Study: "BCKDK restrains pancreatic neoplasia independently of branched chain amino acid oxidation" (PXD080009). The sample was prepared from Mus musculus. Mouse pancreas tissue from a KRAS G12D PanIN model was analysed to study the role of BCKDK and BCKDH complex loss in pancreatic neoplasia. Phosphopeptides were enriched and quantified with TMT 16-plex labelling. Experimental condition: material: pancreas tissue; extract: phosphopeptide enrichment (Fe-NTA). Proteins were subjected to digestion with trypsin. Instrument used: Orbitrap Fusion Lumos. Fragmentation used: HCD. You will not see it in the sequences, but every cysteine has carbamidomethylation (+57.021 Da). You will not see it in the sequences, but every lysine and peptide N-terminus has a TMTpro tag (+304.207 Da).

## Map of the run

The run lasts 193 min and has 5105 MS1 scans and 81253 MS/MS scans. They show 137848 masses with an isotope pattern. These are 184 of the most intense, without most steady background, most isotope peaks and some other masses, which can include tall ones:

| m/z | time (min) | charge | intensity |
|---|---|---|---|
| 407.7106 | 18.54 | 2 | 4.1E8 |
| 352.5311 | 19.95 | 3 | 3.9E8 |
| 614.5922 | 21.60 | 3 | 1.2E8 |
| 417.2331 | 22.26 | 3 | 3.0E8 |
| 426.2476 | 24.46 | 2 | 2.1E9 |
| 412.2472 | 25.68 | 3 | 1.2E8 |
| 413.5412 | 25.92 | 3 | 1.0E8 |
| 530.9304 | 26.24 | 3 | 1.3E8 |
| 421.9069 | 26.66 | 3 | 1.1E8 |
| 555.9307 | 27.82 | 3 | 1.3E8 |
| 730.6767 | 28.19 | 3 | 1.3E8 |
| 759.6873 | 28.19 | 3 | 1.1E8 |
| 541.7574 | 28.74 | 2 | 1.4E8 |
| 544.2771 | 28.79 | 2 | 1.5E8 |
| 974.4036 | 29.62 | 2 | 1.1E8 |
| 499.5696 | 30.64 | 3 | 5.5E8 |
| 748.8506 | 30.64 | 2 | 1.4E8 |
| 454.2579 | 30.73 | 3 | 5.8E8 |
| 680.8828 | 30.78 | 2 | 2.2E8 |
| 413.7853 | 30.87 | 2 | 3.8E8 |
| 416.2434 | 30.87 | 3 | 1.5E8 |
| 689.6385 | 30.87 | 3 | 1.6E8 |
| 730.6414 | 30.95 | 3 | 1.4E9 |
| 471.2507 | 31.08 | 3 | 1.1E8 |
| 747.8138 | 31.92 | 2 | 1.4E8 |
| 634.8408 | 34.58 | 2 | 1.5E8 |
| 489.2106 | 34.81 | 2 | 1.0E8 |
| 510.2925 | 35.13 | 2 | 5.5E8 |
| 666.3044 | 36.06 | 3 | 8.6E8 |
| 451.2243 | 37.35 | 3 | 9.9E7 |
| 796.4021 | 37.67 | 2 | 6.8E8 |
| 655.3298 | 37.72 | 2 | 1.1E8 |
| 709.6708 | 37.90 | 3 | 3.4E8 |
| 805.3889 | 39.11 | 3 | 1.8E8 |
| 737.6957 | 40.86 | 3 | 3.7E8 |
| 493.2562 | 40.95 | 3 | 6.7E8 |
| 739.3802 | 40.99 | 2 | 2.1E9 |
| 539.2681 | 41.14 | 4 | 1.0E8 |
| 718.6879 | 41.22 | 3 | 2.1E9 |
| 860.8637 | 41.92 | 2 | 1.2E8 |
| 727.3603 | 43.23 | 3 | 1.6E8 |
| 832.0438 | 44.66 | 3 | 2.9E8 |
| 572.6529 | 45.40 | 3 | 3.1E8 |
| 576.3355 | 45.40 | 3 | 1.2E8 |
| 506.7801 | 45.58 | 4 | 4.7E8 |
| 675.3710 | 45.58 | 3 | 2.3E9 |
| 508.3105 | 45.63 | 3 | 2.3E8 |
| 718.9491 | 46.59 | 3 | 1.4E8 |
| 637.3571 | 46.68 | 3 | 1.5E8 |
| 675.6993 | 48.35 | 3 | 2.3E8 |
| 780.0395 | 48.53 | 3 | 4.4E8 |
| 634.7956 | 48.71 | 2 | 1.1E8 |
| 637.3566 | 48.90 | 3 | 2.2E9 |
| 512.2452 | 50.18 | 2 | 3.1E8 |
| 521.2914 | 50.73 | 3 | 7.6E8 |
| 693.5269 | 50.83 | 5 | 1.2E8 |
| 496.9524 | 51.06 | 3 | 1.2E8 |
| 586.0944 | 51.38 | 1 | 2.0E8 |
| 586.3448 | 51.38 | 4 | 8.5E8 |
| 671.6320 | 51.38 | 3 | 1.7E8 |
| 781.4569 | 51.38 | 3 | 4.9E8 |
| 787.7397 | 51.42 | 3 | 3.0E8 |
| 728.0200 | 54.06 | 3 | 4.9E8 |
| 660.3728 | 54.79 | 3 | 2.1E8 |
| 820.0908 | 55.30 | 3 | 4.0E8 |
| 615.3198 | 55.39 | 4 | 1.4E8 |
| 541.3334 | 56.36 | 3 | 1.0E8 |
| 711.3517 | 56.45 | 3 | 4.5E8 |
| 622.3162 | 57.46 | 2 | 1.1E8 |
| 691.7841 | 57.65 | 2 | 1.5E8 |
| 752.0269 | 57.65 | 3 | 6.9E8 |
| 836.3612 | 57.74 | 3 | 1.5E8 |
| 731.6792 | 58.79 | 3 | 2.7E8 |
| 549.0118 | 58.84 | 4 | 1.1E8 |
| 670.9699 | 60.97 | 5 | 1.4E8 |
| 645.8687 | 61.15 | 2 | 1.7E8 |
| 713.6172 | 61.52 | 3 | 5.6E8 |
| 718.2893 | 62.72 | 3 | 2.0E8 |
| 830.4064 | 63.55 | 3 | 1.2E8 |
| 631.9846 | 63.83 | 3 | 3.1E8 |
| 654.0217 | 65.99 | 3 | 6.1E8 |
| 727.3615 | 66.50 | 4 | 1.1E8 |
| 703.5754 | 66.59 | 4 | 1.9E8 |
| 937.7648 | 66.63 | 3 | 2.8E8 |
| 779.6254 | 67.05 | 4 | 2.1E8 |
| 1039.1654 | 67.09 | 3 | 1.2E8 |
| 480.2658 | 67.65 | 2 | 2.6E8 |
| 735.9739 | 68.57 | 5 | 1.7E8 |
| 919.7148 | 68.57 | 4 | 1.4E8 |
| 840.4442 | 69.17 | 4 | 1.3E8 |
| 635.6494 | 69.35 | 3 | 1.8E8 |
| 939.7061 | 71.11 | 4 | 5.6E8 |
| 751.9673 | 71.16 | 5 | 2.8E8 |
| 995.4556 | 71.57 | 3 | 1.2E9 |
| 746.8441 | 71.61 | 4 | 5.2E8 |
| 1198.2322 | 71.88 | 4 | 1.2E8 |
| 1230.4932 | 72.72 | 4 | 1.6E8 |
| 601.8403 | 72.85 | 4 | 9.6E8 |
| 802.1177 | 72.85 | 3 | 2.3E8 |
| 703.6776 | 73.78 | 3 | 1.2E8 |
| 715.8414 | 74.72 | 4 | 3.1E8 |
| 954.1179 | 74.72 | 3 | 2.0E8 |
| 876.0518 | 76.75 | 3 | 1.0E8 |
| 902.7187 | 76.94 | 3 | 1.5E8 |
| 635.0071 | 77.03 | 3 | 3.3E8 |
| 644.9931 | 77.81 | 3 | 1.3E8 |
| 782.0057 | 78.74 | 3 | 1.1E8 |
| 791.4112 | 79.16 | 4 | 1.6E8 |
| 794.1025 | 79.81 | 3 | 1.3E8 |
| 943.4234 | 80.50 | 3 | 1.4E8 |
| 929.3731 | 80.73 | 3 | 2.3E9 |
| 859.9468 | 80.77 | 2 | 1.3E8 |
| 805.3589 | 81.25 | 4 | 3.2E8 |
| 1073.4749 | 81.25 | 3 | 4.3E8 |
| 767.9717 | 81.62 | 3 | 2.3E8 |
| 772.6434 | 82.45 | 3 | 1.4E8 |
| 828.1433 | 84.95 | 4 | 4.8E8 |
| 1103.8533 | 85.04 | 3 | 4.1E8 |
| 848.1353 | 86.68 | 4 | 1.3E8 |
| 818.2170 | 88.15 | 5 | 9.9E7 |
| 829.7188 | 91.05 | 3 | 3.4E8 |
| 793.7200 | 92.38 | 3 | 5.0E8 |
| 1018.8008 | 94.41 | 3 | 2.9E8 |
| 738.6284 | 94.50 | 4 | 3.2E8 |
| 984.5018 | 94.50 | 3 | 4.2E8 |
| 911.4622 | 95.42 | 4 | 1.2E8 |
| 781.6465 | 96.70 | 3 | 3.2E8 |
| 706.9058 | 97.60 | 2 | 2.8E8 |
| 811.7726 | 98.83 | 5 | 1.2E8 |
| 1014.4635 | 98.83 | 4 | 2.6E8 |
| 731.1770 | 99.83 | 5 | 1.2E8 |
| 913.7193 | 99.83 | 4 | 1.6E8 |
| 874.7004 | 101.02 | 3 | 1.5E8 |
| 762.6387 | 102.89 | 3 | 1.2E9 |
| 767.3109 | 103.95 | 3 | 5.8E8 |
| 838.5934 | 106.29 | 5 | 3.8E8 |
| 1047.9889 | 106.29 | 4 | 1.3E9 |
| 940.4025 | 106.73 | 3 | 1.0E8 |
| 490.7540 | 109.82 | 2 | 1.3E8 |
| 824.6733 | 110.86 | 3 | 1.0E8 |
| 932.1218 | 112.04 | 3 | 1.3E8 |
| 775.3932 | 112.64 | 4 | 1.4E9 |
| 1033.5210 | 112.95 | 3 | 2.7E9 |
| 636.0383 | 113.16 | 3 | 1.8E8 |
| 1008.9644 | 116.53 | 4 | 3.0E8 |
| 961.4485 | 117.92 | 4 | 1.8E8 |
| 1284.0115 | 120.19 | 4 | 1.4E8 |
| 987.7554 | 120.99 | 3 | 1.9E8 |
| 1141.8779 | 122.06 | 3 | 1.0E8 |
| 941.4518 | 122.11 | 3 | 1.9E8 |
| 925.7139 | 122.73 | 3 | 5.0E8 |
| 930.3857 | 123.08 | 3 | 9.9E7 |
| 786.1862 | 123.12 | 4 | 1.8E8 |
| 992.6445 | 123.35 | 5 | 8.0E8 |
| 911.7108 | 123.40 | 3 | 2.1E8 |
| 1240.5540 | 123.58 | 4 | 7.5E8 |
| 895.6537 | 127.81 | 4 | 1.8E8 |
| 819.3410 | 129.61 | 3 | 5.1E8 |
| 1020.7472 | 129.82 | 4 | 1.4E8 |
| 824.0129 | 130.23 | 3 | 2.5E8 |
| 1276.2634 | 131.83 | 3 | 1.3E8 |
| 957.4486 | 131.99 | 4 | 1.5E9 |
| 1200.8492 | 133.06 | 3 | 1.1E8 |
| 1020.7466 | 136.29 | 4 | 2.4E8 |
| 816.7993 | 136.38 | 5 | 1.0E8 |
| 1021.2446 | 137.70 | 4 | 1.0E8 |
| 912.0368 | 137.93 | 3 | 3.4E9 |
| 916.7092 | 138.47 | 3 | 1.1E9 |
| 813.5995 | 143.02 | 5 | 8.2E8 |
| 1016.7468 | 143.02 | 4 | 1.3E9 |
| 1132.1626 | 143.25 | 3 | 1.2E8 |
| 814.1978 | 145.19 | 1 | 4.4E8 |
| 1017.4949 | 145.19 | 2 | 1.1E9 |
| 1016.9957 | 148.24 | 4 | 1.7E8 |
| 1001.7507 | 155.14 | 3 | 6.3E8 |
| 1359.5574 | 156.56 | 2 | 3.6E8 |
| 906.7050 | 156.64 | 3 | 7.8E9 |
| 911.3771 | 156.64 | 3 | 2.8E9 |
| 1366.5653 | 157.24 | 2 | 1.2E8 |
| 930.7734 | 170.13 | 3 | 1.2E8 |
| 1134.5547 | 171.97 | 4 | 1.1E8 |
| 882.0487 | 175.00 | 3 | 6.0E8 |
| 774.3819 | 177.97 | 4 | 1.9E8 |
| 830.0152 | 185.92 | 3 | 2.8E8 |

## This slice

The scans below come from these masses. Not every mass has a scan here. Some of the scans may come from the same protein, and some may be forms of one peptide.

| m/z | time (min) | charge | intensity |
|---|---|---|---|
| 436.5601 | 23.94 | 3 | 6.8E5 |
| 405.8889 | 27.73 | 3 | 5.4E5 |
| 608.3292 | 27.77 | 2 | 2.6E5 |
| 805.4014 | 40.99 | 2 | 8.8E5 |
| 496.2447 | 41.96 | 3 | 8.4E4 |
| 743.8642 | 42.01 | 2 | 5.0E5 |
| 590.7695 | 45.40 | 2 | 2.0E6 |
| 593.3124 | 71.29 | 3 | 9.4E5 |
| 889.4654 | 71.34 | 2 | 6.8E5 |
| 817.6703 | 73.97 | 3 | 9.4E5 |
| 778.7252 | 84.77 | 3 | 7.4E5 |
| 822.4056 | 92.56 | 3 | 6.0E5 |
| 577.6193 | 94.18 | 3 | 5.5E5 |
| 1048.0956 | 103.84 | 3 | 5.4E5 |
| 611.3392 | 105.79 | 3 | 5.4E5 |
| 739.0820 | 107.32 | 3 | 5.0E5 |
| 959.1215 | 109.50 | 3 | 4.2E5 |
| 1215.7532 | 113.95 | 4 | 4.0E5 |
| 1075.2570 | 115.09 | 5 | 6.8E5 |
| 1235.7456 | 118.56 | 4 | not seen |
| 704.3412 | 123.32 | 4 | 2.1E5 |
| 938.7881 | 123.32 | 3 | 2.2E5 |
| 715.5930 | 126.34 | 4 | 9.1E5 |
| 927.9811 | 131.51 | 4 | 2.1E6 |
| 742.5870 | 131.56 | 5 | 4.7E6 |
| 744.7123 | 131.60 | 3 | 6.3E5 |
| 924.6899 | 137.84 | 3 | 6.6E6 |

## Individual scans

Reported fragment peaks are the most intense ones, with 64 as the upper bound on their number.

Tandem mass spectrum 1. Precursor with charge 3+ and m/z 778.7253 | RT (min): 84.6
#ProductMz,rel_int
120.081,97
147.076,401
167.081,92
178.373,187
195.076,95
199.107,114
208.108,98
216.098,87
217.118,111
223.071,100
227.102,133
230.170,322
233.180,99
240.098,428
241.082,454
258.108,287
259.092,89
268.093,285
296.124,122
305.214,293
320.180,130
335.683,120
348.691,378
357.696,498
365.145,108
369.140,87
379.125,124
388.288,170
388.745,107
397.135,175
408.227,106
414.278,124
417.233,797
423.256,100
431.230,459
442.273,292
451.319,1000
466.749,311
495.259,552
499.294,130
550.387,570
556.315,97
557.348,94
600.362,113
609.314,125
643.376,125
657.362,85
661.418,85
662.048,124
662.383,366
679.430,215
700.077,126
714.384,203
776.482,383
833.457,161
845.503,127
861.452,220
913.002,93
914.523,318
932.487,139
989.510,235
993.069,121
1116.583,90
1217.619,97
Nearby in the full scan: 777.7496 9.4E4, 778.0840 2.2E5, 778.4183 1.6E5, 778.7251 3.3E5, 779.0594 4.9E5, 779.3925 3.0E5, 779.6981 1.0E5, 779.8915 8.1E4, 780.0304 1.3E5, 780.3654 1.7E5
Peptide call: HGGTGFAGIDSSS(ph)PEVK, probability 95%
Peak labels: 120.081 [imm F], 199.107 [int PE-CO], 216.098 [int GGT], 227.102 [int PE], 305.214 [intact tag], 320.180 [b4-H2O(2+)], 348.691 [b5-H2O(2+)], 357.696 [b5(2+)], 388.745 [y4(2+)], 414.278 [a1], 423.256 [y5-H3PO4(2+)], 431.230 [b6(2+)], 442.273 [b1], 451.319 [y1], 466.749 [b7(2+)], 495.259 [b8(2+)], 499.294 [b2], 550.387 [y2], 556.315 [b3], 609.314 [b10(2+)], 657.362 [b4], 661.418 [y3-H2O], 679.430 [y3], 714.384 [b5], 776.482 [y4], 833.457 [a6], 845.503 [y5-H3PO4], 861.452 [b6], 932.487 [b7], 989.510 [b8], 1217.619 [b10]

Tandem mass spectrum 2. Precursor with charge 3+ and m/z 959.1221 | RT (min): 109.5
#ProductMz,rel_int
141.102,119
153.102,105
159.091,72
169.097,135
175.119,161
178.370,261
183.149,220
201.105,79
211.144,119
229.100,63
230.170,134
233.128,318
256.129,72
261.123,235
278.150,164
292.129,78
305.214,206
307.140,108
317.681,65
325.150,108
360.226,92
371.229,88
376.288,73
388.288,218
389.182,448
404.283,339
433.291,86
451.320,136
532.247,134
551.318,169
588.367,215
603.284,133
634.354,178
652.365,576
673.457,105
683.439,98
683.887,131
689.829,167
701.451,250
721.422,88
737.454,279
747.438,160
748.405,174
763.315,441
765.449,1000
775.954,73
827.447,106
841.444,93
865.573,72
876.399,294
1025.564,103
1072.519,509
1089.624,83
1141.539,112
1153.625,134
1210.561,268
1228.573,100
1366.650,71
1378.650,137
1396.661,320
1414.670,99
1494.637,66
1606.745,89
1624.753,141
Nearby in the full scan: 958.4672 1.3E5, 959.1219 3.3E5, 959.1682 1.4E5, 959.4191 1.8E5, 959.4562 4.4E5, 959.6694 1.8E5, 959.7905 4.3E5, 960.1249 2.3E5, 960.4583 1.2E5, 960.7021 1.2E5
Peptide call: VM(ox)TIPYQPMPASS(ph)PVICAGGQDR, probability 95% / VM(ox)TIPYQPMPAS(ph)SPVICAGGQDR, probability 5%
Peak labels, taking the likeliest candidate: 141.102 [int PA-CO], 169.097 [int PA], 175.119 [y1], 183.149 [int IP-CO], 201.105 [int PM-CO], 211.144 [int IP], 229.100 [int PM], 233.128 [int PY-CO], 256.129 [int PAS], 261.123 [int PY], 292.129 [int YQ], 305.214 [intact tag], 376.288 [a1], 389.182 [int PYQ], 404.283 [b1], 532.247 [y5], 551.318 [b2], 588.367 [b3-CH4SO], 603.284 [y6], 634.354 [b3-H2O], 652.365 [b3], 701.451 [b4-CH4SO], 737.454 [a4], 747.438 [b4-H2O], 763.315 [y7], 765.449 [b4], 876.399 [y8], 1025.564 [b6], 1072.519 [y10], 1089.624 [b7-CH4SO], 1141.539 [y11-H3PO4], 1153.625 [b7], 1228.573 [y12-H3PO4], 1396.661 [y14-H3PO4], 1494.637 [y14], 1624.753 [y16-H3PO4]

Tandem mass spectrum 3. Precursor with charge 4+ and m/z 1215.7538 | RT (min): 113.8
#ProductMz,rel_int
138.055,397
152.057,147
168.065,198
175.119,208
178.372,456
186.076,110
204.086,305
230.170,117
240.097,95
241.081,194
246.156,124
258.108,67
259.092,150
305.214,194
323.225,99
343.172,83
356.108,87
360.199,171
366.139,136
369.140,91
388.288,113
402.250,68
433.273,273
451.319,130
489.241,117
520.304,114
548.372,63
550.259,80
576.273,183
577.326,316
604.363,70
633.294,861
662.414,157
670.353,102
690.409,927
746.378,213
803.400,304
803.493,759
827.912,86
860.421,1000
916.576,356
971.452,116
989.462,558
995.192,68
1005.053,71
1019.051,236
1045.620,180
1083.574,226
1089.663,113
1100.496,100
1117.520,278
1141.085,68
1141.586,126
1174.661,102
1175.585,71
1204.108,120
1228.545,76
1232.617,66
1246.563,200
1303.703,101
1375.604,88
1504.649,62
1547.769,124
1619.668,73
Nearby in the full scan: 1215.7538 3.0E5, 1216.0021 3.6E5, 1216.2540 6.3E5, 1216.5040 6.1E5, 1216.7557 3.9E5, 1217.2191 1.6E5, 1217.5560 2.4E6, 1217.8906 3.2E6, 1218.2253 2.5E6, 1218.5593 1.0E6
Peptide call: QSGLLLEEEEDGKEDS(ph)GGS(ph)SS(ph)EEDEEEQEGGLGSENAR, probability 30% / QSGLLLEEEEDGKEDS(ph)GGS(ph)S(ph)SEEDEEEQEGGLGSENAR, probability 30% / QSGLLLEEEEDGKEDS(ph)GGSS(ph)S(ph)EEDEEEQEGGLGSENAR, probability 30%
Peak labels, taking the likeliest candidate: 175.119 [y1], 240.097 [int EQ-H2O], 241.081 [int EE-H2O], 246.156 [y2], 258.108 [int EQ], 259.092 [int EE], 305.214 [intact tag], 343.172 [y3-NH3], 360.199 [y3], 433.273 [b1], 489.241 [y4], 520.304 [b2], 550.259 [y11-H2O(2+)], 576.273 [y5], 577.326 [b3], 633.294 [y6], 662.414 [a4], 690.409 [b4], 746.378 [y7], 803.400 [y8], 803.493 [b5], 860.421 [y9], 916.576 [b6], 971.452 [y10-H2O], 989.462 [y10], 1019.051 [b13(2+)], 1045.620 [b7], 1083.574 [b14(2+)], 1100.496 [y11-NH3], 1117.520 [y11], 1141.085 [b15(2+)], 1141.586 [b15(2+) isotope], 1174.661 [b8], 1204.108 [b17-H3PO4(2+)], 1228.545 [y12-H2O], 1232.617 [b18-H3PO4(2+)], 1246.563 [y12], 1303.703 [b9], 1375.604 [y13], 1504.649 [y14], 1547.769 [b11], 1619.668 [y15]

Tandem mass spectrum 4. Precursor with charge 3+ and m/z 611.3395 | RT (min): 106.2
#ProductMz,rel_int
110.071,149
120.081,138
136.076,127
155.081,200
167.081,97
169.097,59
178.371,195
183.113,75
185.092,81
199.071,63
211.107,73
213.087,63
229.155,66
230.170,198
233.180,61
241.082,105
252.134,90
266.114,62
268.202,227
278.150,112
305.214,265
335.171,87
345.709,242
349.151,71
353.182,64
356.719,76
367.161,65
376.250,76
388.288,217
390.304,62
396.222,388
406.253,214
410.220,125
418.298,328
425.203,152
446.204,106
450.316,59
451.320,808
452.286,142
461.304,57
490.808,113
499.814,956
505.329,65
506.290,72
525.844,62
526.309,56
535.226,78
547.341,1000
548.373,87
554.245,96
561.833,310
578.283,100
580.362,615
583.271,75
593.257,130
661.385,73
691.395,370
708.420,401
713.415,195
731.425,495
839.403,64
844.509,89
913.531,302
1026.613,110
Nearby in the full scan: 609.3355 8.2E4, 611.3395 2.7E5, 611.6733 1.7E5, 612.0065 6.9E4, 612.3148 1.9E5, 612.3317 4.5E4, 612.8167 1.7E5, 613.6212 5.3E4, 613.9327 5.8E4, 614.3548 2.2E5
Peptide call: LEPSLS(ph)IQEK, probability 99%
Peak labels: 167.081 [int PS-H2O], 185.092 [int PS], 305.214 [intact tag], 345.709 [y3-H2O(2+)], 390.304 [a1], 418.298 [b1], 451.320 [y1], 547.341 [b2], 580.362 [y2], 691.395 [y3-NH3], 708.420 [y3], 713.415 [b4-H2O], 731.425 [b4], 844.509 [b5], 913.531 [b6-H3PO4], 1026.613 [b7-H3PO4]

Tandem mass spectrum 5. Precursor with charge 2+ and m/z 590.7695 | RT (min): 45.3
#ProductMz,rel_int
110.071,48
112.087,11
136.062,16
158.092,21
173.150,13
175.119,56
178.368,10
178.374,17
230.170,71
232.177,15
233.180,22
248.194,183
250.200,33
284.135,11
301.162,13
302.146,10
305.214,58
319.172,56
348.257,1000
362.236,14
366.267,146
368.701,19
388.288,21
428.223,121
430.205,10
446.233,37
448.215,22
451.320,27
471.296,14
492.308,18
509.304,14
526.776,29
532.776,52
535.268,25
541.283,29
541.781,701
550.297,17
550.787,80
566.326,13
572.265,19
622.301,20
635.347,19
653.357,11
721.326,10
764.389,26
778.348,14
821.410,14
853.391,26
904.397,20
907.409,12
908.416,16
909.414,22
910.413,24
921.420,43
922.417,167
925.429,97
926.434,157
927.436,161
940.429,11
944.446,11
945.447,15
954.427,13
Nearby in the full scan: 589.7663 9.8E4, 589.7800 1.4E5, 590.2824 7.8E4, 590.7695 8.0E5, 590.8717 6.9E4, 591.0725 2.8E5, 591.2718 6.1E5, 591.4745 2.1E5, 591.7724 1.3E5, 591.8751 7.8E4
Peptide call: GFGS(ph)EGSR, probability 99%
Peak labels: 112.087 [imm R-NH3], 158.092 [y1-NH3], 175.119 [y1], 301.162 [y3-H2O], 302.146 [y3-NH3], 305.214 [intact tag], 319.172 [y3], 362.236 [b1], 430.205 [y4-H2O], 448.215 [y4], 509.304 [b2], 541.781 [prec-H3PO4(2+)], 566.326 [b3], 635.347 [b4-H3PO4], 721.326 [y7-H3PO4], 764.389 [b5-H3PO4], 821.410 [b6-H3PO4]

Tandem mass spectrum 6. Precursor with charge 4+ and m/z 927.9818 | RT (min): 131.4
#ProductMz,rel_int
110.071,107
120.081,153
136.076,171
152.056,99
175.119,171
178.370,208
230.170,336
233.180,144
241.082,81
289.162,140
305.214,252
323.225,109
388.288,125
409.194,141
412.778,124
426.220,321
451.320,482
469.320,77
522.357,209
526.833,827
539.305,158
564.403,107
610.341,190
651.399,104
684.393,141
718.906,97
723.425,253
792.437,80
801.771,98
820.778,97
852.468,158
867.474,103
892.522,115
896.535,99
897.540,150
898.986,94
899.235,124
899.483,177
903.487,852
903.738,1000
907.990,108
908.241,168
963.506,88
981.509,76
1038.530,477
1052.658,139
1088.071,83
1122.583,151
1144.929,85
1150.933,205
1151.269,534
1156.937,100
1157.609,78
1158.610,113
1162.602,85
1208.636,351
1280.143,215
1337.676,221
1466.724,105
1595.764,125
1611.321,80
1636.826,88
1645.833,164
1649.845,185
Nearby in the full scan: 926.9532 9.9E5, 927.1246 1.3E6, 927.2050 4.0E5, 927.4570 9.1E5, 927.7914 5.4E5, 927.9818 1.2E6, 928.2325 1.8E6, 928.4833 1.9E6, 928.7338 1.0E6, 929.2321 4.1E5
Peptide call: SKLDWES(ph)FKEEEGIGEELAIHNR, probability 99%
Peak labels: 110.071 [imm H], 120.081 [imm F], 175.119 [y1], 289.162 [y2], 305.214 [intact tag], 409.194 [y3-NH3], 412.778 [b2(2+)], 426.220 [y3], 469.320 [b3(2+)], 526.833 [b4(2+)], 539.305 [y4], 610.341 [y5], 684.393 [b6(2+)], 718.906 [b7-H3PO4(2+)], 723.425 [y6], 792.437 [b8-H3PO4(2+)], 852.468 [y7], 903.487 [prec-H3PO4(4+)], 903.738 [prec-H3PO4(4+) isotope], 963.506 [y8-H2O], 981.509 [y8], 1038.530 [y9], 1052.658 [b4], 1088.071 [y16(2+)], 1122.583 [y17-H3PO4(2+)], 1208.636 [y11], 1280.143 [y19-H3PO4(2+)], 1337.676 [y12], 1466.724 [y13], 1595.764 [y14]

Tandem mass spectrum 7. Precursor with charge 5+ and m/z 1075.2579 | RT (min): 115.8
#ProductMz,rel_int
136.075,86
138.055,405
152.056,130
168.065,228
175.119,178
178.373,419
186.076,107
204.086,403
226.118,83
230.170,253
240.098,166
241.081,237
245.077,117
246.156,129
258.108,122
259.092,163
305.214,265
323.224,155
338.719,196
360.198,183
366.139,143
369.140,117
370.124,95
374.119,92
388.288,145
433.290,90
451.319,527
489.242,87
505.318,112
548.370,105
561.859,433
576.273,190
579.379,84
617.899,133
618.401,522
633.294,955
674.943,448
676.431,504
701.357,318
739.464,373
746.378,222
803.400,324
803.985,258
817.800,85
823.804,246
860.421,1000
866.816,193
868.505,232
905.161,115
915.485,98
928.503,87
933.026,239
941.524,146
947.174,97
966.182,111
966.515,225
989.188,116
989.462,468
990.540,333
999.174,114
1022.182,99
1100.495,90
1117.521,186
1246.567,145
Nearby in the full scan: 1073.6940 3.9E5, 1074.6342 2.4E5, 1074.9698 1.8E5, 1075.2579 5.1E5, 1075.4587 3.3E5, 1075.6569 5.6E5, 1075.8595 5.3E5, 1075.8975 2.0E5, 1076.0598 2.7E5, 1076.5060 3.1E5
Peptide call: KQSGLLLEEEEDGKEDS(ph)GGS(ph)S(ph)S(ph)EEDEEEQEGGLGSENAR, probability 80%
Peak labels: 175.119 [y1], 240.098 [int EQ-H2O], 241.081 [int EE-H2O], 245.077 [int ED], 246.156 [y2], 258.108 [int EQ], 259.092 [int EE], 305.214 [intact tag], 360.198 [y3], 374.119 [int EED], 433.290 [b2(2+)], 489.242 [y4], 505.318 [b4(2+)], 561.859 [b5(2+)], 576.273 [y5], 618.401 [b6(2+)], 633.294 [y6], 674.943 [b7(2+)], 739.464 [b8(2+)], 746.378 [y7], 803.400 [y8], 803.985 [b9(2+)], 823.804 [b14(3+)], 860.421 [y9], 866.816 [b15(3+)], 868.505 [b10(2+)], 905.161 [b16(3+)], 933.026 [b11(2+)], 989.462 [y10], 990.540 [b12(2+)], 1100.495 [y11-NH3], 1117.521 [y11], 1246.567 [y12]

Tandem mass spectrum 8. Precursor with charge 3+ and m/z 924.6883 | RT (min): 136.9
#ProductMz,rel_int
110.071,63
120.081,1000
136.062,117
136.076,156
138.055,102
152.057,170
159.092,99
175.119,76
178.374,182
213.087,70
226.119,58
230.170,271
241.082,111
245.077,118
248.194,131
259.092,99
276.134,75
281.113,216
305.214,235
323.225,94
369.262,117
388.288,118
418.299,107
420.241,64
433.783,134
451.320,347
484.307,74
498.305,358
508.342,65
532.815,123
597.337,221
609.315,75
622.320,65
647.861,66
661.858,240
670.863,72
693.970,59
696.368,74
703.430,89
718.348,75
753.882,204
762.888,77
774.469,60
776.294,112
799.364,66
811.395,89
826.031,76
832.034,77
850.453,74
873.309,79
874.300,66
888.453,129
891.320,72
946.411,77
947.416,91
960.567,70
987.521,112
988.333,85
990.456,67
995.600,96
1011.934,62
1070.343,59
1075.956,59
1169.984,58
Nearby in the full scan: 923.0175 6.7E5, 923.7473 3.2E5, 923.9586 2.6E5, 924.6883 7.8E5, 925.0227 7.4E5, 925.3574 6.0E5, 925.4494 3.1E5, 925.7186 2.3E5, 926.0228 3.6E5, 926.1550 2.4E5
Peptide call: no reliable match

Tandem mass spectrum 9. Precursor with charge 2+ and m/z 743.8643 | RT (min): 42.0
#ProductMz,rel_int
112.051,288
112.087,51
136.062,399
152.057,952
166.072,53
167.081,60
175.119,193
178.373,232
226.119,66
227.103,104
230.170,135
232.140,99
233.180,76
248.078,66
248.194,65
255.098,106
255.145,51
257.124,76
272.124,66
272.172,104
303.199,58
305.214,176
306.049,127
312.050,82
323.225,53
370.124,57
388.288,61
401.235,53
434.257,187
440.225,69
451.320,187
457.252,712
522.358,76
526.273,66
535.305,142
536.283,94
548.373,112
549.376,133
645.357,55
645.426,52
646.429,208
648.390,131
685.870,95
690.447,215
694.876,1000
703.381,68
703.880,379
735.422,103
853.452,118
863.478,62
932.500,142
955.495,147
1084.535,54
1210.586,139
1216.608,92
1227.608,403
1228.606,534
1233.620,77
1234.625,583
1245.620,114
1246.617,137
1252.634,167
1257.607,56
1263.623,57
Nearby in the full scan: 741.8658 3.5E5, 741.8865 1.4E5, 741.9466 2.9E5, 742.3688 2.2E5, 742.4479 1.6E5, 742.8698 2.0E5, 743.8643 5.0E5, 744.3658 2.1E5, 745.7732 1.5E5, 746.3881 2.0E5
Peptide call: ETLSQS(ph)PQGR, probability 99%
Peak labels: 112.087 [imm R-NH3], 175.119 [y1], 232.140 [y2], 305.214 [intact tag], 434.257 [b1], 440.225 [y4-NH3], 457.252 [y4], 526.273 [y5-H3PO4], 535.305 [b2], 648.390 [b3], 694.876 [prec-H3PO4(2+)], 735.422 [b4], 863.478 [b5], 932.500 [b6-H3PO4], 955.495 [y9-H3PO4]

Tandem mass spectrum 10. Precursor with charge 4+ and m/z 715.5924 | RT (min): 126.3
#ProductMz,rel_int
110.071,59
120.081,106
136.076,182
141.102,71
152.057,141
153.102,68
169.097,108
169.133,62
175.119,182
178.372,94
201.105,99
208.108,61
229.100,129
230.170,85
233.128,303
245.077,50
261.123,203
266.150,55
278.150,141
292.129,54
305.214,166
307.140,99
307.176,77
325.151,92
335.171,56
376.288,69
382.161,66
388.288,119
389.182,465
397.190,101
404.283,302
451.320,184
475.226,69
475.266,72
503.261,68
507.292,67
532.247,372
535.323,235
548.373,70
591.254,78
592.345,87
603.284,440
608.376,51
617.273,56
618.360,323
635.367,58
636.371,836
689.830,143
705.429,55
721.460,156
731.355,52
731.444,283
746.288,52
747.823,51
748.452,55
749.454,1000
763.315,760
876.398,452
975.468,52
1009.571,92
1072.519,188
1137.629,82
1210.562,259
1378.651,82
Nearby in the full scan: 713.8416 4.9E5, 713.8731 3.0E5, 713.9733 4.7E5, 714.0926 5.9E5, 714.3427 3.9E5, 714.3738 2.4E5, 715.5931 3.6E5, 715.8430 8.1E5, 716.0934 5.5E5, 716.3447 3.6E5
Against scan 2, the neutral mass is about 16.00 Da lighter. Shared peaks include scan 2's b1, y1, y5, y6, y7, y8 and y10. Moved by the same mass: that scan's b2 to 535.323, b3 to 636.371, b4 to 749.454, b6 to 1009.571, b7 to 1137.629.
Peptide call: VMTIPYQPMPASS(ph)PVICAGGQDR, probability 80% / VMTIPYQPMPAS(ph)SPVICAGGQDR, probability 20%
Peak labels, taking the likeliest candidate: 136.076 [imm Y], 141.102 [int PA-CO], 169.097 [int PA], 175.119 [y1], 201.105 [int PM-CO], 229.100 [int PM], 233.128 [int PY-CO], 261.123 [int PY], 292.129 [int YQ], 305.214 [intact tag], 376.288 [a1], 382.161 [y7(2+)], 389.182 [int PYQ], 397.190 [int PMPA], 404.283 [b1], 475.226 [y4], 532.247 [y5], 535.323 [b2], 603.284 [y6], 608.376 [a3], 617.273 [int PYQPM], 618.360 [b3-H2O], 636.371 [b3], 721.460 [a4], 731.444 [b4-H2O], 746.288 [y7-NH3], 747.823 [y14(2+)], 749.454 [b4], 763.315 [y7], 876.398 [y8], 975.468 [y9], 1009.571 [b6], 1072.519 [y10], 1137.629 [b7]

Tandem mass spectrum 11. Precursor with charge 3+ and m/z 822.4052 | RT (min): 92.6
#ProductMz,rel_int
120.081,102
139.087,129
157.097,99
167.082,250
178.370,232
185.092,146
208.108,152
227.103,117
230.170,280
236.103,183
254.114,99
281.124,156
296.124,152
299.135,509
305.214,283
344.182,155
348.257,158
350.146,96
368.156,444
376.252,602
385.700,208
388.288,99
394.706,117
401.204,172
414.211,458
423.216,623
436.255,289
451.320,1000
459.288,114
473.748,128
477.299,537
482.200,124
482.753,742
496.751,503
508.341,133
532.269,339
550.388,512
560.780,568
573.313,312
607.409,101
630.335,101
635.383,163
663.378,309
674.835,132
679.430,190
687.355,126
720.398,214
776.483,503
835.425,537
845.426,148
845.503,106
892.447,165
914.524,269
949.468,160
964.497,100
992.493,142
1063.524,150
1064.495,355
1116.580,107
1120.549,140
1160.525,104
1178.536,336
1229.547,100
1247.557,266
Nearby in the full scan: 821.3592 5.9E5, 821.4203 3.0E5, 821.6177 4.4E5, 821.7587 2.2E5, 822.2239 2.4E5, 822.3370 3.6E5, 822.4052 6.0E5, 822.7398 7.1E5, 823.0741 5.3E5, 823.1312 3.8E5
Relative to scan 1, the neutral mass is about 131.04 Da heavier. Recurring here: that scan's y1, y2, y3 and y4. Moved by the same mass, divided by the ion's charge: that scan's b1 to 573.313 (b2 here), b2 to 630.335 (b3 here), b3 to 687.355 (b4 here), b5 to 845.426 (b6 here), b5(2+) to 423.216 (b6(2+) here).
Peptide call: MHGGTGFAGIDSSS(ph)PEVK, probability 85% / MHGGTGFAGIDS(ph)SSPEVK, probability 10% / MHGGTGFAGIDSS(ph)SPEVK, probability 5%
Peak labels, taking the likeliest candidate: 120.081 [imm F], 227.103 [int PE], 305.214 [intact tag], 344.182 [b4(2+)], 385.700 [b5-H2O(2+)], 394.706 [b5(2+)], 414.211 [b6-H2O(2+)], 423.216 [b6(2+)], 436.255 [b1], 451.320 [y1], 496.751 [b7(2+)], 532.269 [b8(2+)], 550.388 [y2], 560.780 [b9(2+)], 573.313 [b2], 630.335 [b3], 674.835 [b11(2+)], 679.430 [y3], 687.355 [b4], 776.483 [y4], 845.426 [b6], 845.503 [y5-H3PO4], 964.497 [a7], 992.493 [b7], 1063.524 [b8], 1120.549 [b9]

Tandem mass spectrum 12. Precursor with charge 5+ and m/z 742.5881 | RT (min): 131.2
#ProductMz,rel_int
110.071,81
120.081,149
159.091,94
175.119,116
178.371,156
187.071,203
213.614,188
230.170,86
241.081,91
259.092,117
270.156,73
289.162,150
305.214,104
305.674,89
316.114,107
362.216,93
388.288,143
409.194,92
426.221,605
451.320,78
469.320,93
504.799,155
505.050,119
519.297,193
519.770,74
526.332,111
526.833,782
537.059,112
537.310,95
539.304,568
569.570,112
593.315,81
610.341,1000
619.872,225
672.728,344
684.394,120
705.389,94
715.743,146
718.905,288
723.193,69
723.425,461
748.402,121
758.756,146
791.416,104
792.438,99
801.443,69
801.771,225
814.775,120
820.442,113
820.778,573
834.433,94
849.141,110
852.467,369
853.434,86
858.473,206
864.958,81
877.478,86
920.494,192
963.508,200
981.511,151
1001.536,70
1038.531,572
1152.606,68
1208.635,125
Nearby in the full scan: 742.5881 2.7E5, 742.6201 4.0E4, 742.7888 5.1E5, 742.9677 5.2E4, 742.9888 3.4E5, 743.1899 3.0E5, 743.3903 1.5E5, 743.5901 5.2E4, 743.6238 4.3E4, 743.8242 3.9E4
The same neutral mass as scan 6, in a different charge state and at about the same time. Shared peaks include that scan's y3, y4, y5, y6, y7, y8, y9 and y11.
Peptide call: SKLDWES(ph)FKEEEGIGEELAIHNR, probability 99%
Peak labels: 110.071 [imm H], 120.081 [imm F], 159.091 [imm W], 175.119 [y1], 187.071 [int EG], 213.614 [y3(2+)], 241.081 [int EE-H2O], 259.092 [int EE], 270.156 [y4(2+)], 289.162 [y2], 305.214 [intact tag], 305.674 [y5(2+)], 316.114 [int EEG], 362.216 [y6(2+)], 409.194 [y3-NH3], 426.221 [y3], 469.320 [b3(2+)], 519.770 [y9(2+)], 526.833 [b4(2+)], 539.304 [y4], 593.315 [y5-NH3], 610.341 [y5], 619.872 [b5(2+)], 684.394 [b6(2+)], 705.389 [b9(3+)], 718.905 [b7-H3PO4(2+)], 723.425 [y6], 748.402 [b10(3+)], 791.416 [b11(3+)], 792.438 [b8-H3PO4(2+)], 820.442 [int KEEE], 834.433 [b12(3+)], 852.467 [y7], 853.434 [b13(3+)], 963.508 [y8-H2O], 981.511 [y8], 1038.531 [y9], 1208.635 [y11]

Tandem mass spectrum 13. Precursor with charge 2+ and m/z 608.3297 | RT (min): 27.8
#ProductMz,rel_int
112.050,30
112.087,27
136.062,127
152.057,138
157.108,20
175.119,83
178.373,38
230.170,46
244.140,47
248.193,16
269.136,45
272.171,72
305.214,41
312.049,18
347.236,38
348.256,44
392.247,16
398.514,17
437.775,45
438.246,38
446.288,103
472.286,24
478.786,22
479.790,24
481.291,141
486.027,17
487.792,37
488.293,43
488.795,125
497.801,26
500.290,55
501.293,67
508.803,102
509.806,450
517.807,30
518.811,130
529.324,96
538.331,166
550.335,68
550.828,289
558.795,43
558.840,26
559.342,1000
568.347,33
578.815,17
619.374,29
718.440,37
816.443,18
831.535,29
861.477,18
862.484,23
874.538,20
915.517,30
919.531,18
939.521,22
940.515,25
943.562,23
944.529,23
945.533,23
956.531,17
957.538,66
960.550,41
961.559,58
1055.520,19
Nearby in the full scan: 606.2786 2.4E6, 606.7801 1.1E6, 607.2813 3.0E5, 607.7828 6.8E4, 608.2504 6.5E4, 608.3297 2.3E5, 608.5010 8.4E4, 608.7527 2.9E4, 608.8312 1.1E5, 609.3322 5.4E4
Peptide call: SQVVRS(ph)R, probability 99%
Peak labels: 112.087 [imm R-NH3], 157.108 [y1-H2O], 175.119 [y1], 244.140 [y2-H3PO4], 305.214 [intact tag], 392.247 [b1], 437.775 [b5(2+)], 472.286 [b6-H3PO4(2+)], 559.342 [prec-H3PO4(2+)], 619.374 [b3], 718.440 [b4], 874.538 [b5], 943.562 [b6-H3PO4]

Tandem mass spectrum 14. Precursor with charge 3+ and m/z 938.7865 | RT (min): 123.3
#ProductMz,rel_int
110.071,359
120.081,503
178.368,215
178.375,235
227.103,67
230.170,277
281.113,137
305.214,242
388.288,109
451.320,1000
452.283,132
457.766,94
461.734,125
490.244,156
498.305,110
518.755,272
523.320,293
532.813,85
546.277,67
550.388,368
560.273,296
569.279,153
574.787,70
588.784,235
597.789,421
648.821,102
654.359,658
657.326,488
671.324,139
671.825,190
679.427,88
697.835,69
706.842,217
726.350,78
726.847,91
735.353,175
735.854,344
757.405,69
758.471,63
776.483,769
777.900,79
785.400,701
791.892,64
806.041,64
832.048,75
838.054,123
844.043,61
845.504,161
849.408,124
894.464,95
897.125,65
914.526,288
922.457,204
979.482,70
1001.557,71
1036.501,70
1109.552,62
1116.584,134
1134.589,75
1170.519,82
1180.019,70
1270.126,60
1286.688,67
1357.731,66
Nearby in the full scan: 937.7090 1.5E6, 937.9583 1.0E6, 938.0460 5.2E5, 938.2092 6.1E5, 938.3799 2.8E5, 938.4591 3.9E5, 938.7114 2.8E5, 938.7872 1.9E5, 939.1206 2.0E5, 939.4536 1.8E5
Compared with scan 11, this peptide measures about 349.14 Da heavier. Recurring here: scan 11's y1, y2, y3 and y4. Moved by the same mass, divided by the ion's charge: that scan's b1 to 785.400 (b4 here), b2 to 922.457 (b5 here), b3 to 979.482 (b6 here), b4 to 1036.501 (b7 here), b4(2+) to 518.755 (b7(2+) here).
Peptide call: FAMMHGGTGFAGIDSSS(ph)PEVK, probability 90%
Peak labels: 110.071 [imm H], 120.081 [imm F], 227.103 [int PE], 305.214 [intact tag], 451.320 [y1], 452.283 [b1], 461.734 [b5(2+)], 490.244 [b6(2+)], 518.755 [b7(2+)], 523.320 [b2], 550.388 [y2], 560.273 [b8-H2O(2+)], 569.279 [b8(2+)], 588.784 [b9-H2O(2+)], 597.789 [b9(2+)], 654.359 [b3], 671.324 [b10(2+)], 671.825 [b10(2+) isotope], 679.427 [y3], 697.835 [b11-H2O(2+)], 706.842 [b11(2+)], 726.350 [b12-H2O(2+)], 726.847 [b12-H2O(2+) isotope], 735.353 [b12(2+)], 757.405 [a4], 758.471 [y4-H2O], 776.483 [y4], 785.400 [b4], 791.892 [b13(2+)], 845.504 [y5-H3PO4], 849.408 [b14(2+)], 894.464 [a5], 922.457 [b5], 979.482 [b6], 1036.501 [b7], 1134.589 [y8-H3PO4]

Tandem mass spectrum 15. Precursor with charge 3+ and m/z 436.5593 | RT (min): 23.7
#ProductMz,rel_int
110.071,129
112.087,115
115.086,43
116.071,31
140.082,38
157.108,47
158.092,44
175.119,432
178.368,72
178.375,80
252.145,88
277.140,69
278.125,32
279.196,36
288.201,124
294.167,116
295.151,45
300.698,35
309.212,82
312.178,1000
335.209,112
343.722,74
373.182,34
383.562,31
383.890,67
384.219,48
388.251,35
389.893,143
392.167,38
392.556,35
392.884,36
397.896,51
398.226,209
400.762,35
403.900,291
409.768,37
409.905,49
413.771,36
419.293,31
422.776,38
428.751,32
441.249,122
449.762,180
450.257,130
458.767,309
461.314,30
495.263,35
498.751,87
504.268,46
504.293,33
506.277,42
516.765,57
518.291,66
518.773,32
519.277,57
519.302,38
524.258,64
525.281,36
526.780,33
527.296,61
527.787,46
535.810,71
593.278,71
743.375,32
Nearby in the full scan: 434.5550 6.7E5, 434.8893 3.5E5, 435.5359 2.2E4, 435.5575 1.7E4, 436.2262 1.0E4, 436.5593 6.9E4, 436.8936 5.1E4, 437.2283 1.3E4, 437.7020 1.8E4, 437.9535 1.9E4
Peptide call: RRS(ph)PDHR, probability 99%
Peak labels: 110.071 [imm H], 112.087 [imm R-NH3], 157.108 [y1-H2O], 158.092 [y1-NH3], 175.119 [y1], 294.167 [y2-H2O], 295.151 [y2-NH3], 300.698 [b2-NH3(2+)], 309.212 [b2(2+)], 312.178 [y2], 343.722 [b3-H3PO4(2+)], 403.900 [prec-H3PO4(3+)], 449.762 [b5-H3PO4(2+)], 461.314 [b1], 498.751 [b5(2+)], 518.291 [b6-H3PO4(2+)], 524.258 [y4], 593.278 [y5-H3PO4]

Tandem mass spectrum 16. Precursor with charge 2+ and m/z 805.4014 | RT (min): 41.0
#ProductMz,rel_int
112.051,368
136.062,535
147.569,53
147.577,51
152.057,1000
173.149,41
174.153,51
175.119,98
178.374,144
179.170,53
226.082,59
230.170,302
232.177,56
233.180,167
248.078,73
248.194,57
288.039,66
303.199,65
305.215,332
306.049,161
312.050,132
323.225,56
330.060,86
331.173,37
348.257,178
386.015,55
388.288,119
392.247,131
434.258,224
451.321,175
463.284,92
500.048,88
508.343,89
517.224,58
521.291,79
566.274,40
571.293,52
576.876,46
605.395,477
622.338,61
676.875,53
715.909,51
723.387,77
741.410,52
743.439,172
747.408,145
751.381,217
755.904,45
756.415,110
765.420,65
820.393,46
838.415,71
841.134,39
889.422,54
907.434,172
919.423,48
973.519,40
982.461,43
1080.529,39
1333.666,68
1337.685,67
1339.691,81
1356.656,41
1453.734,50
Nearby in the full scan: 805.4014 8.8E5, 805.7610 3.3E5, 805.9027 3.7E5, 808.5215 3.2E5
Peptide call: ESTESS(ph)PGK, probability 98%
Peak labels: 305.215 [intact tag], 434.258 [b1], 451.321 [y1], 508.343 [y2], 521.291 [b2], 605.395 [y3], 622.338 [b3], 723.387 [a4], 751.381 [b4], 756.415 [prec-H3PO4(2+)], 838.415 [b5], 907.434 [b6-H3PO4]

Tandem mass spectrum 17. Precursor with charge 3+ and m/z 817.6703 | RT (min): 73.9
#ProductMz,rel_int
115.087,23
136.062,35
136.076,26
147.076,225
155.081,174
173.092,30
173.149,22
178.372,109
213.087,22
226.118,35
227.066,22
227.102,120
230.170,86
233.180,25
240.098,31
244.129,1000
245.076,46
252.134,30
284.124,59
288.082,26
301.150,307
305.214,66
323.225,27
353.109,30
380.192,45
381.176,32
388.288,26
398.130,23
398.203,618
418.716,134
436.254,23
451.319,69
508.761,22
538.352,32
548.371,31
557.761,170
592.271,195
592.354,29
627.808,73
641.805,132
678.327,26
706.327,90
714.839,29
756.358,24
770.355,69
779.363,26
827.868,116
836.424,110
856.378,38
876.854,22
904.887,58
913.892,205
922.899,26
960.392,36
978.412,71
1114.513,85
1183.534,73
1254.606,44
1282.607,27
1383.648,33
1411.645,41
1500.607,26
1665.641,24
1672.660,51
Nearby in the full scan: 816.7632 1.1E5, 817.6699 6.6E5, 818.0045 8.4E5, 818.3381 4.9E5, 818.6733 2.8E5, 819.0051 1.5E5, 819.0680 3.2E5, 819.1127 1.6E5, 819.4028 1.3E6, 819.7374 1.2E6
Peptide call: MREDYDS(ph)VEQDGDEPGPQ, probability 99%
Peak labels: 136.076 [imm Y], 147.076 [y1], 155.081 [int PG], 226.118 [y2-H2O], 227.066 [int ED-H2O], 227.102 [y2-NH3], 244.129 [y2], 245.076 [int ED], 252.134 [int PGP], 284.124 [y3-NH3], 288.082 [int DGD], 301.150 [y3], 305.214 [intact tag], 380.192 [y4-H2O], 381.176 [y4-NH3], 398.203 [y4], 418.716 [b4(2+)], 436.254 [b1], 557.761 [b6(2+)], 592.271 [b7-H3PO4(2+)], 592.354 [b2], 641.805 [b8-H3PO4(2+)], 706.327 [b9-H3PO4(2+)], 770.355 [b10-H3PO4(2+)], 827.868 [b11-H3PO4(2+)], 836.424 [b4], 856.378 [b12-H3PO4(2+)], 876.854 [b11(2+)], 913.892 [b13-H3PO4(2+)], 978.412 [b14-H3PO4(2+)], 1114.513 [b6], 1183.534 [b7-H3PO4], 1282.607 [b8-H3PO4], 1411.645 [b9-H3PO4]

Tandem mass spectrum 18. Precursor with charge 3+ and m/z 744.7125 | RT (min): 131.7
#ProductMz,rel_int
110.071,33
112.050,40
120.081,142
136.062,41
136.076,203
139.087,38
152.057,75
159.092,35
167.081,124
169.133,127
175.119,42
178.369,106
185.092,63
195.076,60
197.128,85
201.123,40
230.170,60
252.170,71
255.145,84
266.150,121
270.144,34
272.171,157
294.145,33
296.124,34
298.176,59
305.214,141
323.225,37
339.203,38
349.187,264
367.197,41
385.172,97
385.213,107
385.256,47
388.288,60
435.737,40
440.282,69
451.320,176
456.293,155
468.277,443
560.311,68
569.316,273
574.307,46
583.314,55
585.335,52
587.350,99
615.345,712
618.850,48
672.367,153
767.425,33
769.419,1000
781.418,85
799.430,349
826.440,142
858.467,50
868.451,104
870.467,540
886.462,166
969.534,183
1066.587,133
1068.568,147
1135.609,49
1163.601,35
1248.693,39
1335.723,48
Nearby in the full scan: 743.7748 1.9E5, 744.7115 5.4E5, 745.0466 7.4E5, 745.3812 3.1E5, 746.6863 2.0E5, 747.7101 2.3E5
Peptide call: YFPSSLS(ph)PVTPSEALPR, probability 99%
Peak labels: 120.081 [imm F], 136.076 [imm Y], 167.081 [int PS-H2O], 169.133 [int PV-CO], 175.119 [y1], 185.092 [int PS], 197.128 [int PV], 201.123 [int SL], 255.145 [y2-NH3], 272.171 [y2], 298.176 [int PVT], 305.214 [intact tag], 385.172 [int PSEA], 385.213 [y7(2+)], 385.256 [y3], 435.737 [y8(2+)], 440.282 [a1], 456.293 [y4], 468.277 [b1], 585.335 [y5], 587.350 [a2], 615.345 [b2], 672.367 [y6], 769.419 [y7], 781.418 [b4-H2O], 799.430 [b4], 858.467 [a5], 868.451 [b5-H2O], 870.467 [y8], 886.462 [b5], 969.534 [y9], 1066.587 [y10], 1068.568 [b7-H3PO4], 1135.609 [y11-H3PO4], 1248.693 [y12-H3PO4], 1335.723 [y13-H3PO4]

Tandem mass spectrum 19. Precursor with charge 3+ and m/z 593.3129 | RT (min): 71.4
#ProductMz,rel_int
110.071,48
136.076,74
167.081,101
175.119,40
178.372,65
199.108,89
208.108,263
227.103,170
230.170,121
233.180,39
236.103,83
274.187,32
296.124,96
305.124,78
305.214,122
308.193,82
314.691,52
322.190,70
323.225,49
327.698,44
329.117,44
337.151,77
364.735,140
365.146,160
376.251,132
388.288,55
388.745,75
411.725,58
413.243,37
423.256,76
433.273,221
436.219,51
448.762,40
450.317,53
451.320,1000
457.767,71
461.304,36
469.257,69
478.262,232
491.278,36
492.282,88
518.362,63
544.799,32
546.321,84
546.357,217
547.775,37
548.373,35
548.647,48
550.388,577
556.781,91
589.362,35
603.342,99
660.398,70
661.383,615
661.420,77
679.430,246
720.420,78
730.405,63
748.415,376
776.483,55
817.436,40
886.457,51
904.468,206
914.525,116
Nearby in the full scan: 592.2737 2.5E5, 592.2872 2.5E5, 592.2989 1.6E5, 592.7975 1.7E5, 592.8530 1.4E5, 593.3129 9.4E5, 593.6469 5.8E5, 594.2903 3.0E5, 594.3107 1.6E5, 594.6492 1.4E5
Relative to scan 1, this peptide measures about 556.24 Da lighter. Recurring here: scan 1's y1, y2, y3, y4 and y4(2+). Shifted by that mass: that scan's b7 to 376.251 (b1 here), b8 to 433.273 (b2 here), b10 to 661.383 (b4 here).
Peptide call: AGIDSSS(ph)PEVK, probability 95%
Peak labels: 199.108 [int PE-CO], 227.103 [int PE], 305.214 [intact tag], 376.251 [b1], 388.745 [y4(2+)], 423.256 [y5-H3PO4(2+)], 433.273 [b2], 451.320 [y1], 518.362 [a3], 546.357 [b3], 550.388 [y2], 661.383 [b4], 661.420 [y3-H2O], 679.430 [y3], 720.420 [a5], 730.405 [b5-H2O], 748.415 [b5], 776.483 [y4], 817.436 [b6-H2O], 904.468 [b7-H3PO4]

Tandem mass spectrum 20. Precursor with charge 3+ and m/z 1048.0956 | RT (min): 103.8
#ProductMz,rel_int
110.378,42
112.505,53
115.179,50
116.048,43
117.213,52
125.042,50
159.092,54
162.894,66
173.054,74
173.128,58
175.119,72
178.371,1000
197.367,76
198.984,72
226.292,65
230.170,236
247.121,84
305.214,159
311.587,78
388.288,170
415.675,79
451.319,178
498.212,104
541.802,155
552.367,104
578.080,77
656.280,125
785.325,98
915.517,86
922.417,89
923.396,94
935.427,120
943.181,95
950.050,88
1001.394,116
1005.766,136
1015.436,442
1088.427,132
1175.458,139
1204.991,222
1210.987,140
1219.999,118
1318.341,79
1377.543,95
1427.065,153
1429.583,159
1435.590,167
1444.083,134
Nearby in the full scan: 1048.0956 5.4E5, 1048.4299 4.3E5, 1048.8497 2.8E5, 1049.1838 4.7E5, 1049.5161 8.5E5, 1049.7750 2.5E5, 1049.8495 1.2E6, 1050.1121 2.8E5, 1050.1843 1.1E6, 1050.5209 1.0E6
Peptide call: WDS(ph)SSRDEVSMTAMSSSEEASCYR, probability 25% / WDSSS(ph)RDEVSMTAMSSSEEASCYR, probability 20% / WDSS(ph)SRDEVSMTAMSSSEEASCYR, probability 20% / WDSSSRDEVS(ph)MTAMSSSEEASCYR, probability 15%
Peak labels, taking the likeliest candidate: 159.092 [imm W], 175.119 [y1], 305.214 [intact tag], 498.212 [y3], 656.280 [y5], 785.325 [y6], 935.427 [b14-H3PO4(2+)], 1001.394 [y8], 1015.436 [prec-H3PO4(3+)], 1088.427 [y9], 1175.458 [y10], 1219.999 [y22-H3PO4(2+)], 1377.543 [y12], 1429.583 [b9-NH3], 1435.590 [b23-H3PO4(2+)]

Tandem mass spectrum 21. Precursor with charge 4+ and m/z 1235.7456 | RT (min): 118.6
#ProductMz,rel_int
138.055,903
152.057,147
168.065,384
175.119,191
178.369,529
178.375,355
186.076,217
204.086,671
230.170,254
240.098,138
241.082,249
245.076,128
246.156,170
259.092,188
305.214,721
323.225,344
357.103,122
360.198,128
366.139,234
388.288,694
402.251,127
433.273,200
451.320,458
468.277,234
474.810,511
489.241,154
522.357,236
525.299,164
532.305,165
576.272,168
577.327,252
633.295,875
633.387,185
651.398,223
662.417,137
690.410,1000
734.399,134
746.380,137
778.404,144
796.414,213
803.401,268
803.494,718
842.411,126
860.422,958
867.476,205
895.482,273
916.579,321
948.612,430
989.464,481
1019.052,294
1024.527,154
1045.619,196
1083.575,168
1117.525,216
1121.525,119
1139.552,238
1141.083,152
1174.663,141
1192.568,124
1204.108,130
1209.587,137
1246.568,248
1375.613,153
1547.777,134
Peptide call: QSGLLLEEEEDGKEDS(ph)GGS(ph)S(ph)S(ph)EEDEEEQEGGLGSENAR, probability 90%
Peak labels: 175.119 [y1], 241.082 [int EE-H2O], 245.076 [int ED], 246.156 [y2], 259.092 [int EE], 305.214 [intact tag], 360.198 [y3], 433.273 [b1], 489.241 [y4], 576.272 [y5], 577.327 [b3], 633.295 [y6], 662.417 [a4], 690.410 [b4], 734.399 [int EDGK], 746.380 [y7], 803.401 [y8], 803.494 [b5], 842.411 [y9-H2O], 860.422 [y9], 916.579 [b6], 989.464 [y10], 1019.052 [b13(2+)], 1045.619 [b7], 1083.575 [b14(2+)], 1117.525 [y11], 1141.083 [b15(2+)], 1174.663 [b8], 1204.108 [b17-H3PO4(2+)], 1246.568 [y12], 1375.613 [y13], 1547.777 [b11]

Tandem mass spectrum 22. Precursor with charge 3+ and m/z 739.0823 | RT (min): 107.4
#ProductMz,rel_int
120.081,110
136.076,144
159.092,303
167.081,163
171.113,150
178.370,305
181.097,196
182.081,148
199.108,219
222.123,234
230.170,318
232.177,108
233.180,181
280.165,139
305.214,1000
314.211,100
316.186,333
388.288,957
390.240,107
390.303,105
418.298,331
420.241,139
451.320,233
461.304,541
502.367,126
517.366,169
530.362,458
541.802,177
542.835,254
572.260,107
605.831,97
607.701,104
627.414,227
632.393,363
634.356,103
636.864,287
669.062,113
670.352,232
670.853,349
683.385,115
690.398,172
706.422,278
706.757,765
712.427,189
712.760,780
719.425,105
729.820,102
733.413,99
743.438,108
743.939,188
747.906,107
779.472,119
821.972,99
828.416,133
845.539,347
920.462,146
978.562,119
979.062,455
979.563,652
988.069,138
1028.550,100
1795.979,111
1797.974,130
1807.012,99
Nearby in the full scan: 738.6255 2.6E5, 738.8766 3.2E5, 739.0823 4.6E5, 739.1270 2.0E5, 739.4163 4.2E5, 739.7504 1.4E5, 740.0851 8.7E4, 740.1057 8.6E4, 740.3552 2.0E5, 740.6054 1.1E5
Peptide call: LVDSLSQRS(ph)PKPSL, probability 60% / LVDSLS(ph)QRSPKPSL, probability 10%
Peak labels, taking the likeliest candidate: 305.214 [intact tag], 316.186 [y3], 390.303 [a1], 418.298 [b1], 517.366 [b2], 632.393 [b3], 636.864 [b9-H3PO4(2+)], 706.422 [prec-H3PO4(3+)], 719.425 [b4], 733.413 [prec-NH3(3+)], 743.438 [y11-H3PO4(2+)], 743.939 [y11-H3PO4(2+) isotope], 845.539 [y5]

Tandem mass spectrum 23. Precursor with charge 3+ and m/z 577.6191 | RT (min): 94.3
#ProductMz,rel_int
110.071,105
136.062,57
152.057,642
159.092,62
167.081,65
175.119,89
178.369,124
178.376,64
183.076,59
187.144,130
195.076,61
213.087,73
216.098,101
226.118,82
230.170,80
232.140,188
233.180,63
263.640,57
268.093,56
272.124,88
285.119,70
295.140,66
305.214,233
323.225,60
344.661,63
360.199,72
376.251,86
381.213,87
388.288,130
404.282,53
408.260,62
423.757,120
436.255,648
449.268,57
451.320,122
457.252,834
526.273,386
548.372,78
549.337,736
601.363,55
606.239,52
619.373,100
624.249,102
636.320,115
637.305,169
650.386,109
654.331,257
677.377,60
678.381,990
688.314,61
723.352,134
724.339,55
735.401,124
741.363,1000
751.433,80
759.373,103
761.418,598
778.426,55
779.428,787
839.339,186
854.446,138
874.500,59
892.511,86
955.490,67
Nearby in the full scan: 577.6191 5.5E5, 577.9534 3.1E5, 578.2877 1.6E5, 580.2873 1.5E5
Relative to scan 9, the neutral mass is about 244.12 Da heavier. The peaks in common include scan 9's y1, y2 and y4. Shifted by that mass: that scan's b1 to 678.381 (b3 here), b2 to 779.428 (b4 here), b3 to 892.511 (b5 here).
Peptide call: MLETLSQS(ph)PQGR, probability 99%
Peak labels: 175.119 [y1], 216.098 [int SQ], 226.118 [int PQ], 232.140 [y2], 263.640 [y5-H3PO4(2+)], 305.214 [intact tag], 360.199 [y3], 408.260 [a1], 436.255 [b1], 457.252 [y4], 526.273 [y5-H3PO4], 549.337 [b2], 606.239 [y5-H2O], 624.249 [y5], 650.386 [a3], 654.331 [y6-H3PO4], 678.381 [b3], 741.363 [y7-H3PO4], 751.433 [a4], 761.418 [b4-H2O], 779.428 [b4], 839.339 [y7], 854.446 [y8-H3PO4], 874.500 [b5-H2O], 892.511 [b5], 955.490 [y9-H3PO4]

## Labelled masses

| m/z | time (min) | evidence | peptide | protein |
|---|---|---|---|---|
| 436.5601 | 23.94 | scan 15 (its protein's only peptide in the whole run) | RRS(ph)PDHR | U2af1l4 (rests on one peptide) |
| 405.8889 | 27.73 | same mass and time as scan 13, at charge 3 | SQVVRS(ph)R | Sgta |
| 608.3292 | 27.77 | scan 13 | SQVVRS(ph)R | Sgta |
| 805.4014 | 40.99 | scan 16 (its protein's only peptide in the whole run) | ESTESS(ph)PGK | Nudt5 (rests on one peptide) |
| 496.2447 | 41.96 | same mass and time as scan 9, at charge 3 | ETLSQS(ph)PQGR | Pcbp1 |
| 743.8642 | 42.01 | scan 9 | ETLSQS(ph)PQGR | Pcbp1 |
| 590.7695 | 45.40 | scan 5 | GFGS(ph)EGSR | a variant or close relative of Rbm8a |
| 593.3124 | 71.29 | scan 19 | AGIDSSS(ph)PEVK | Pcbp1 |
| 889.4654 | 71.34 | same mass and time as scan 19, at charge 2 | AGIDSSS(ph)PEVK | Pcbp1 |
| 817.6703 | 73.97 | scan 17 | MREDYDS(ph)VEQDGDEPGPQ | Rbm8a |
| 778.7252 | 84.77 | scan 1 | HGGTGFAGIDSSS(ph)PEVK | Pcbp1 |
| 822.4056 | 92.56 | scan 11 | MHGGTGFAGIDSSS(ph)PEVK (site uncertain) | Pcbp1 |
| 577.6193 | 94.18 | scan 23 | MLETLSQS(ph)PQGR | Pcbp1 |
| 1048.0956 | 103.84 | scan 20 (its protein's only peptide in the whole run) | WDS(ph)SSRDEVSMTAMSSSEEASCYR (only a guess) | Smim1, if the peptide is right (rests on one peptide) |
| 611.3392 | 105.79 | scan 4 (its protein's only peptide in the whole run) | LEPSLS(ph)IQEK | Myo15b (rests on one peptide) |
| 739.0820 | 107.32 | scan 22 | LVDSLSQRS(ph)PKPSL (uncertain) | Septin9, if the peptide is right |
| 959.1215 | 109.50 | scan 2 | VM(ox)TIPYQPMPASS(ph)PVICAGGQDR (site uncertain) | Pcbp1 |
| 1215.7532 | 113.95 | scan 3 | QSGLLLEEEEDGKEDS(ph)GGS(ph)SS(ph)EEDEEEQEGGLGSENAR (site uncertain) | Cfdp1 |
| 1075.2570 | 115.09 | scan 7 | KQSGLLLEEEEDGKEDS(ph)GGS(ph)S(ph)S(ph)EEDEEEQEGGLGSENAR (uncertain) | Cfdp1, if the peptide is right |
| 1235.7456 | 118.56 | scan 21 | QSGLLLEEEEDGKEDS(ph)GGS(ph)S(ph)S(ph)EEDEEEQEGGLGSENAR | Cfdp1 |
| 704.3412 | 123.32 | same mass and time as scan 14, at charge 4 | FAMMHGGTGFAGIDSSS(ph)PEVK | Pcbp1 |
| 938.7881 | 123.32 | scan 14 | FAMMHGGTGFAGIDSSS(ph)PEVK | Pcbp1 |
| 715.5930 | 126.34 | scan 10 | VMTIPYQPMPASS(ph)PVICAGGQDR (site uncertain) | Pcbp1 |
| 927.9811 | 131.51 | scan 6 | SKLDWES(ph)FKEEEGIGEELAIHNR | Cfdp1 |
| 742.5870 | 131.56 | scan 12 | SKLDWES(ph)FKEEEGIGEELAIHNR | Cfdp1 |
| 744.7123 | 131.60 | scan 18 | YFPSSLS(ph)PVTPSEALPR | Cxxc1 |
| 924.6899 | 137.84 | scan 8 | not assigned | - |

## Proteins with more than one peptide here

- Scans 1, 2, 9, 10, 11, 14, 19 and 23: 7 peptides of Poly(rC)-binding protein 1 (Pcbp1, P60335). These scans cover residues 166-200 and 248-268 of its 356 residues.
- Scans 3, 6, 12 and 21: 2 peptides of Craniofacial development protein 1 (Cfdp1, O88271). These scans cover residues 65-102 and 240-262 of its 295 residues. Scan 7 may belong here too.
- Scans 5 and 17: 2 peptides of RNA-binding protein 8A (Rbm8a, Q9CWZ3) or of its close relatives.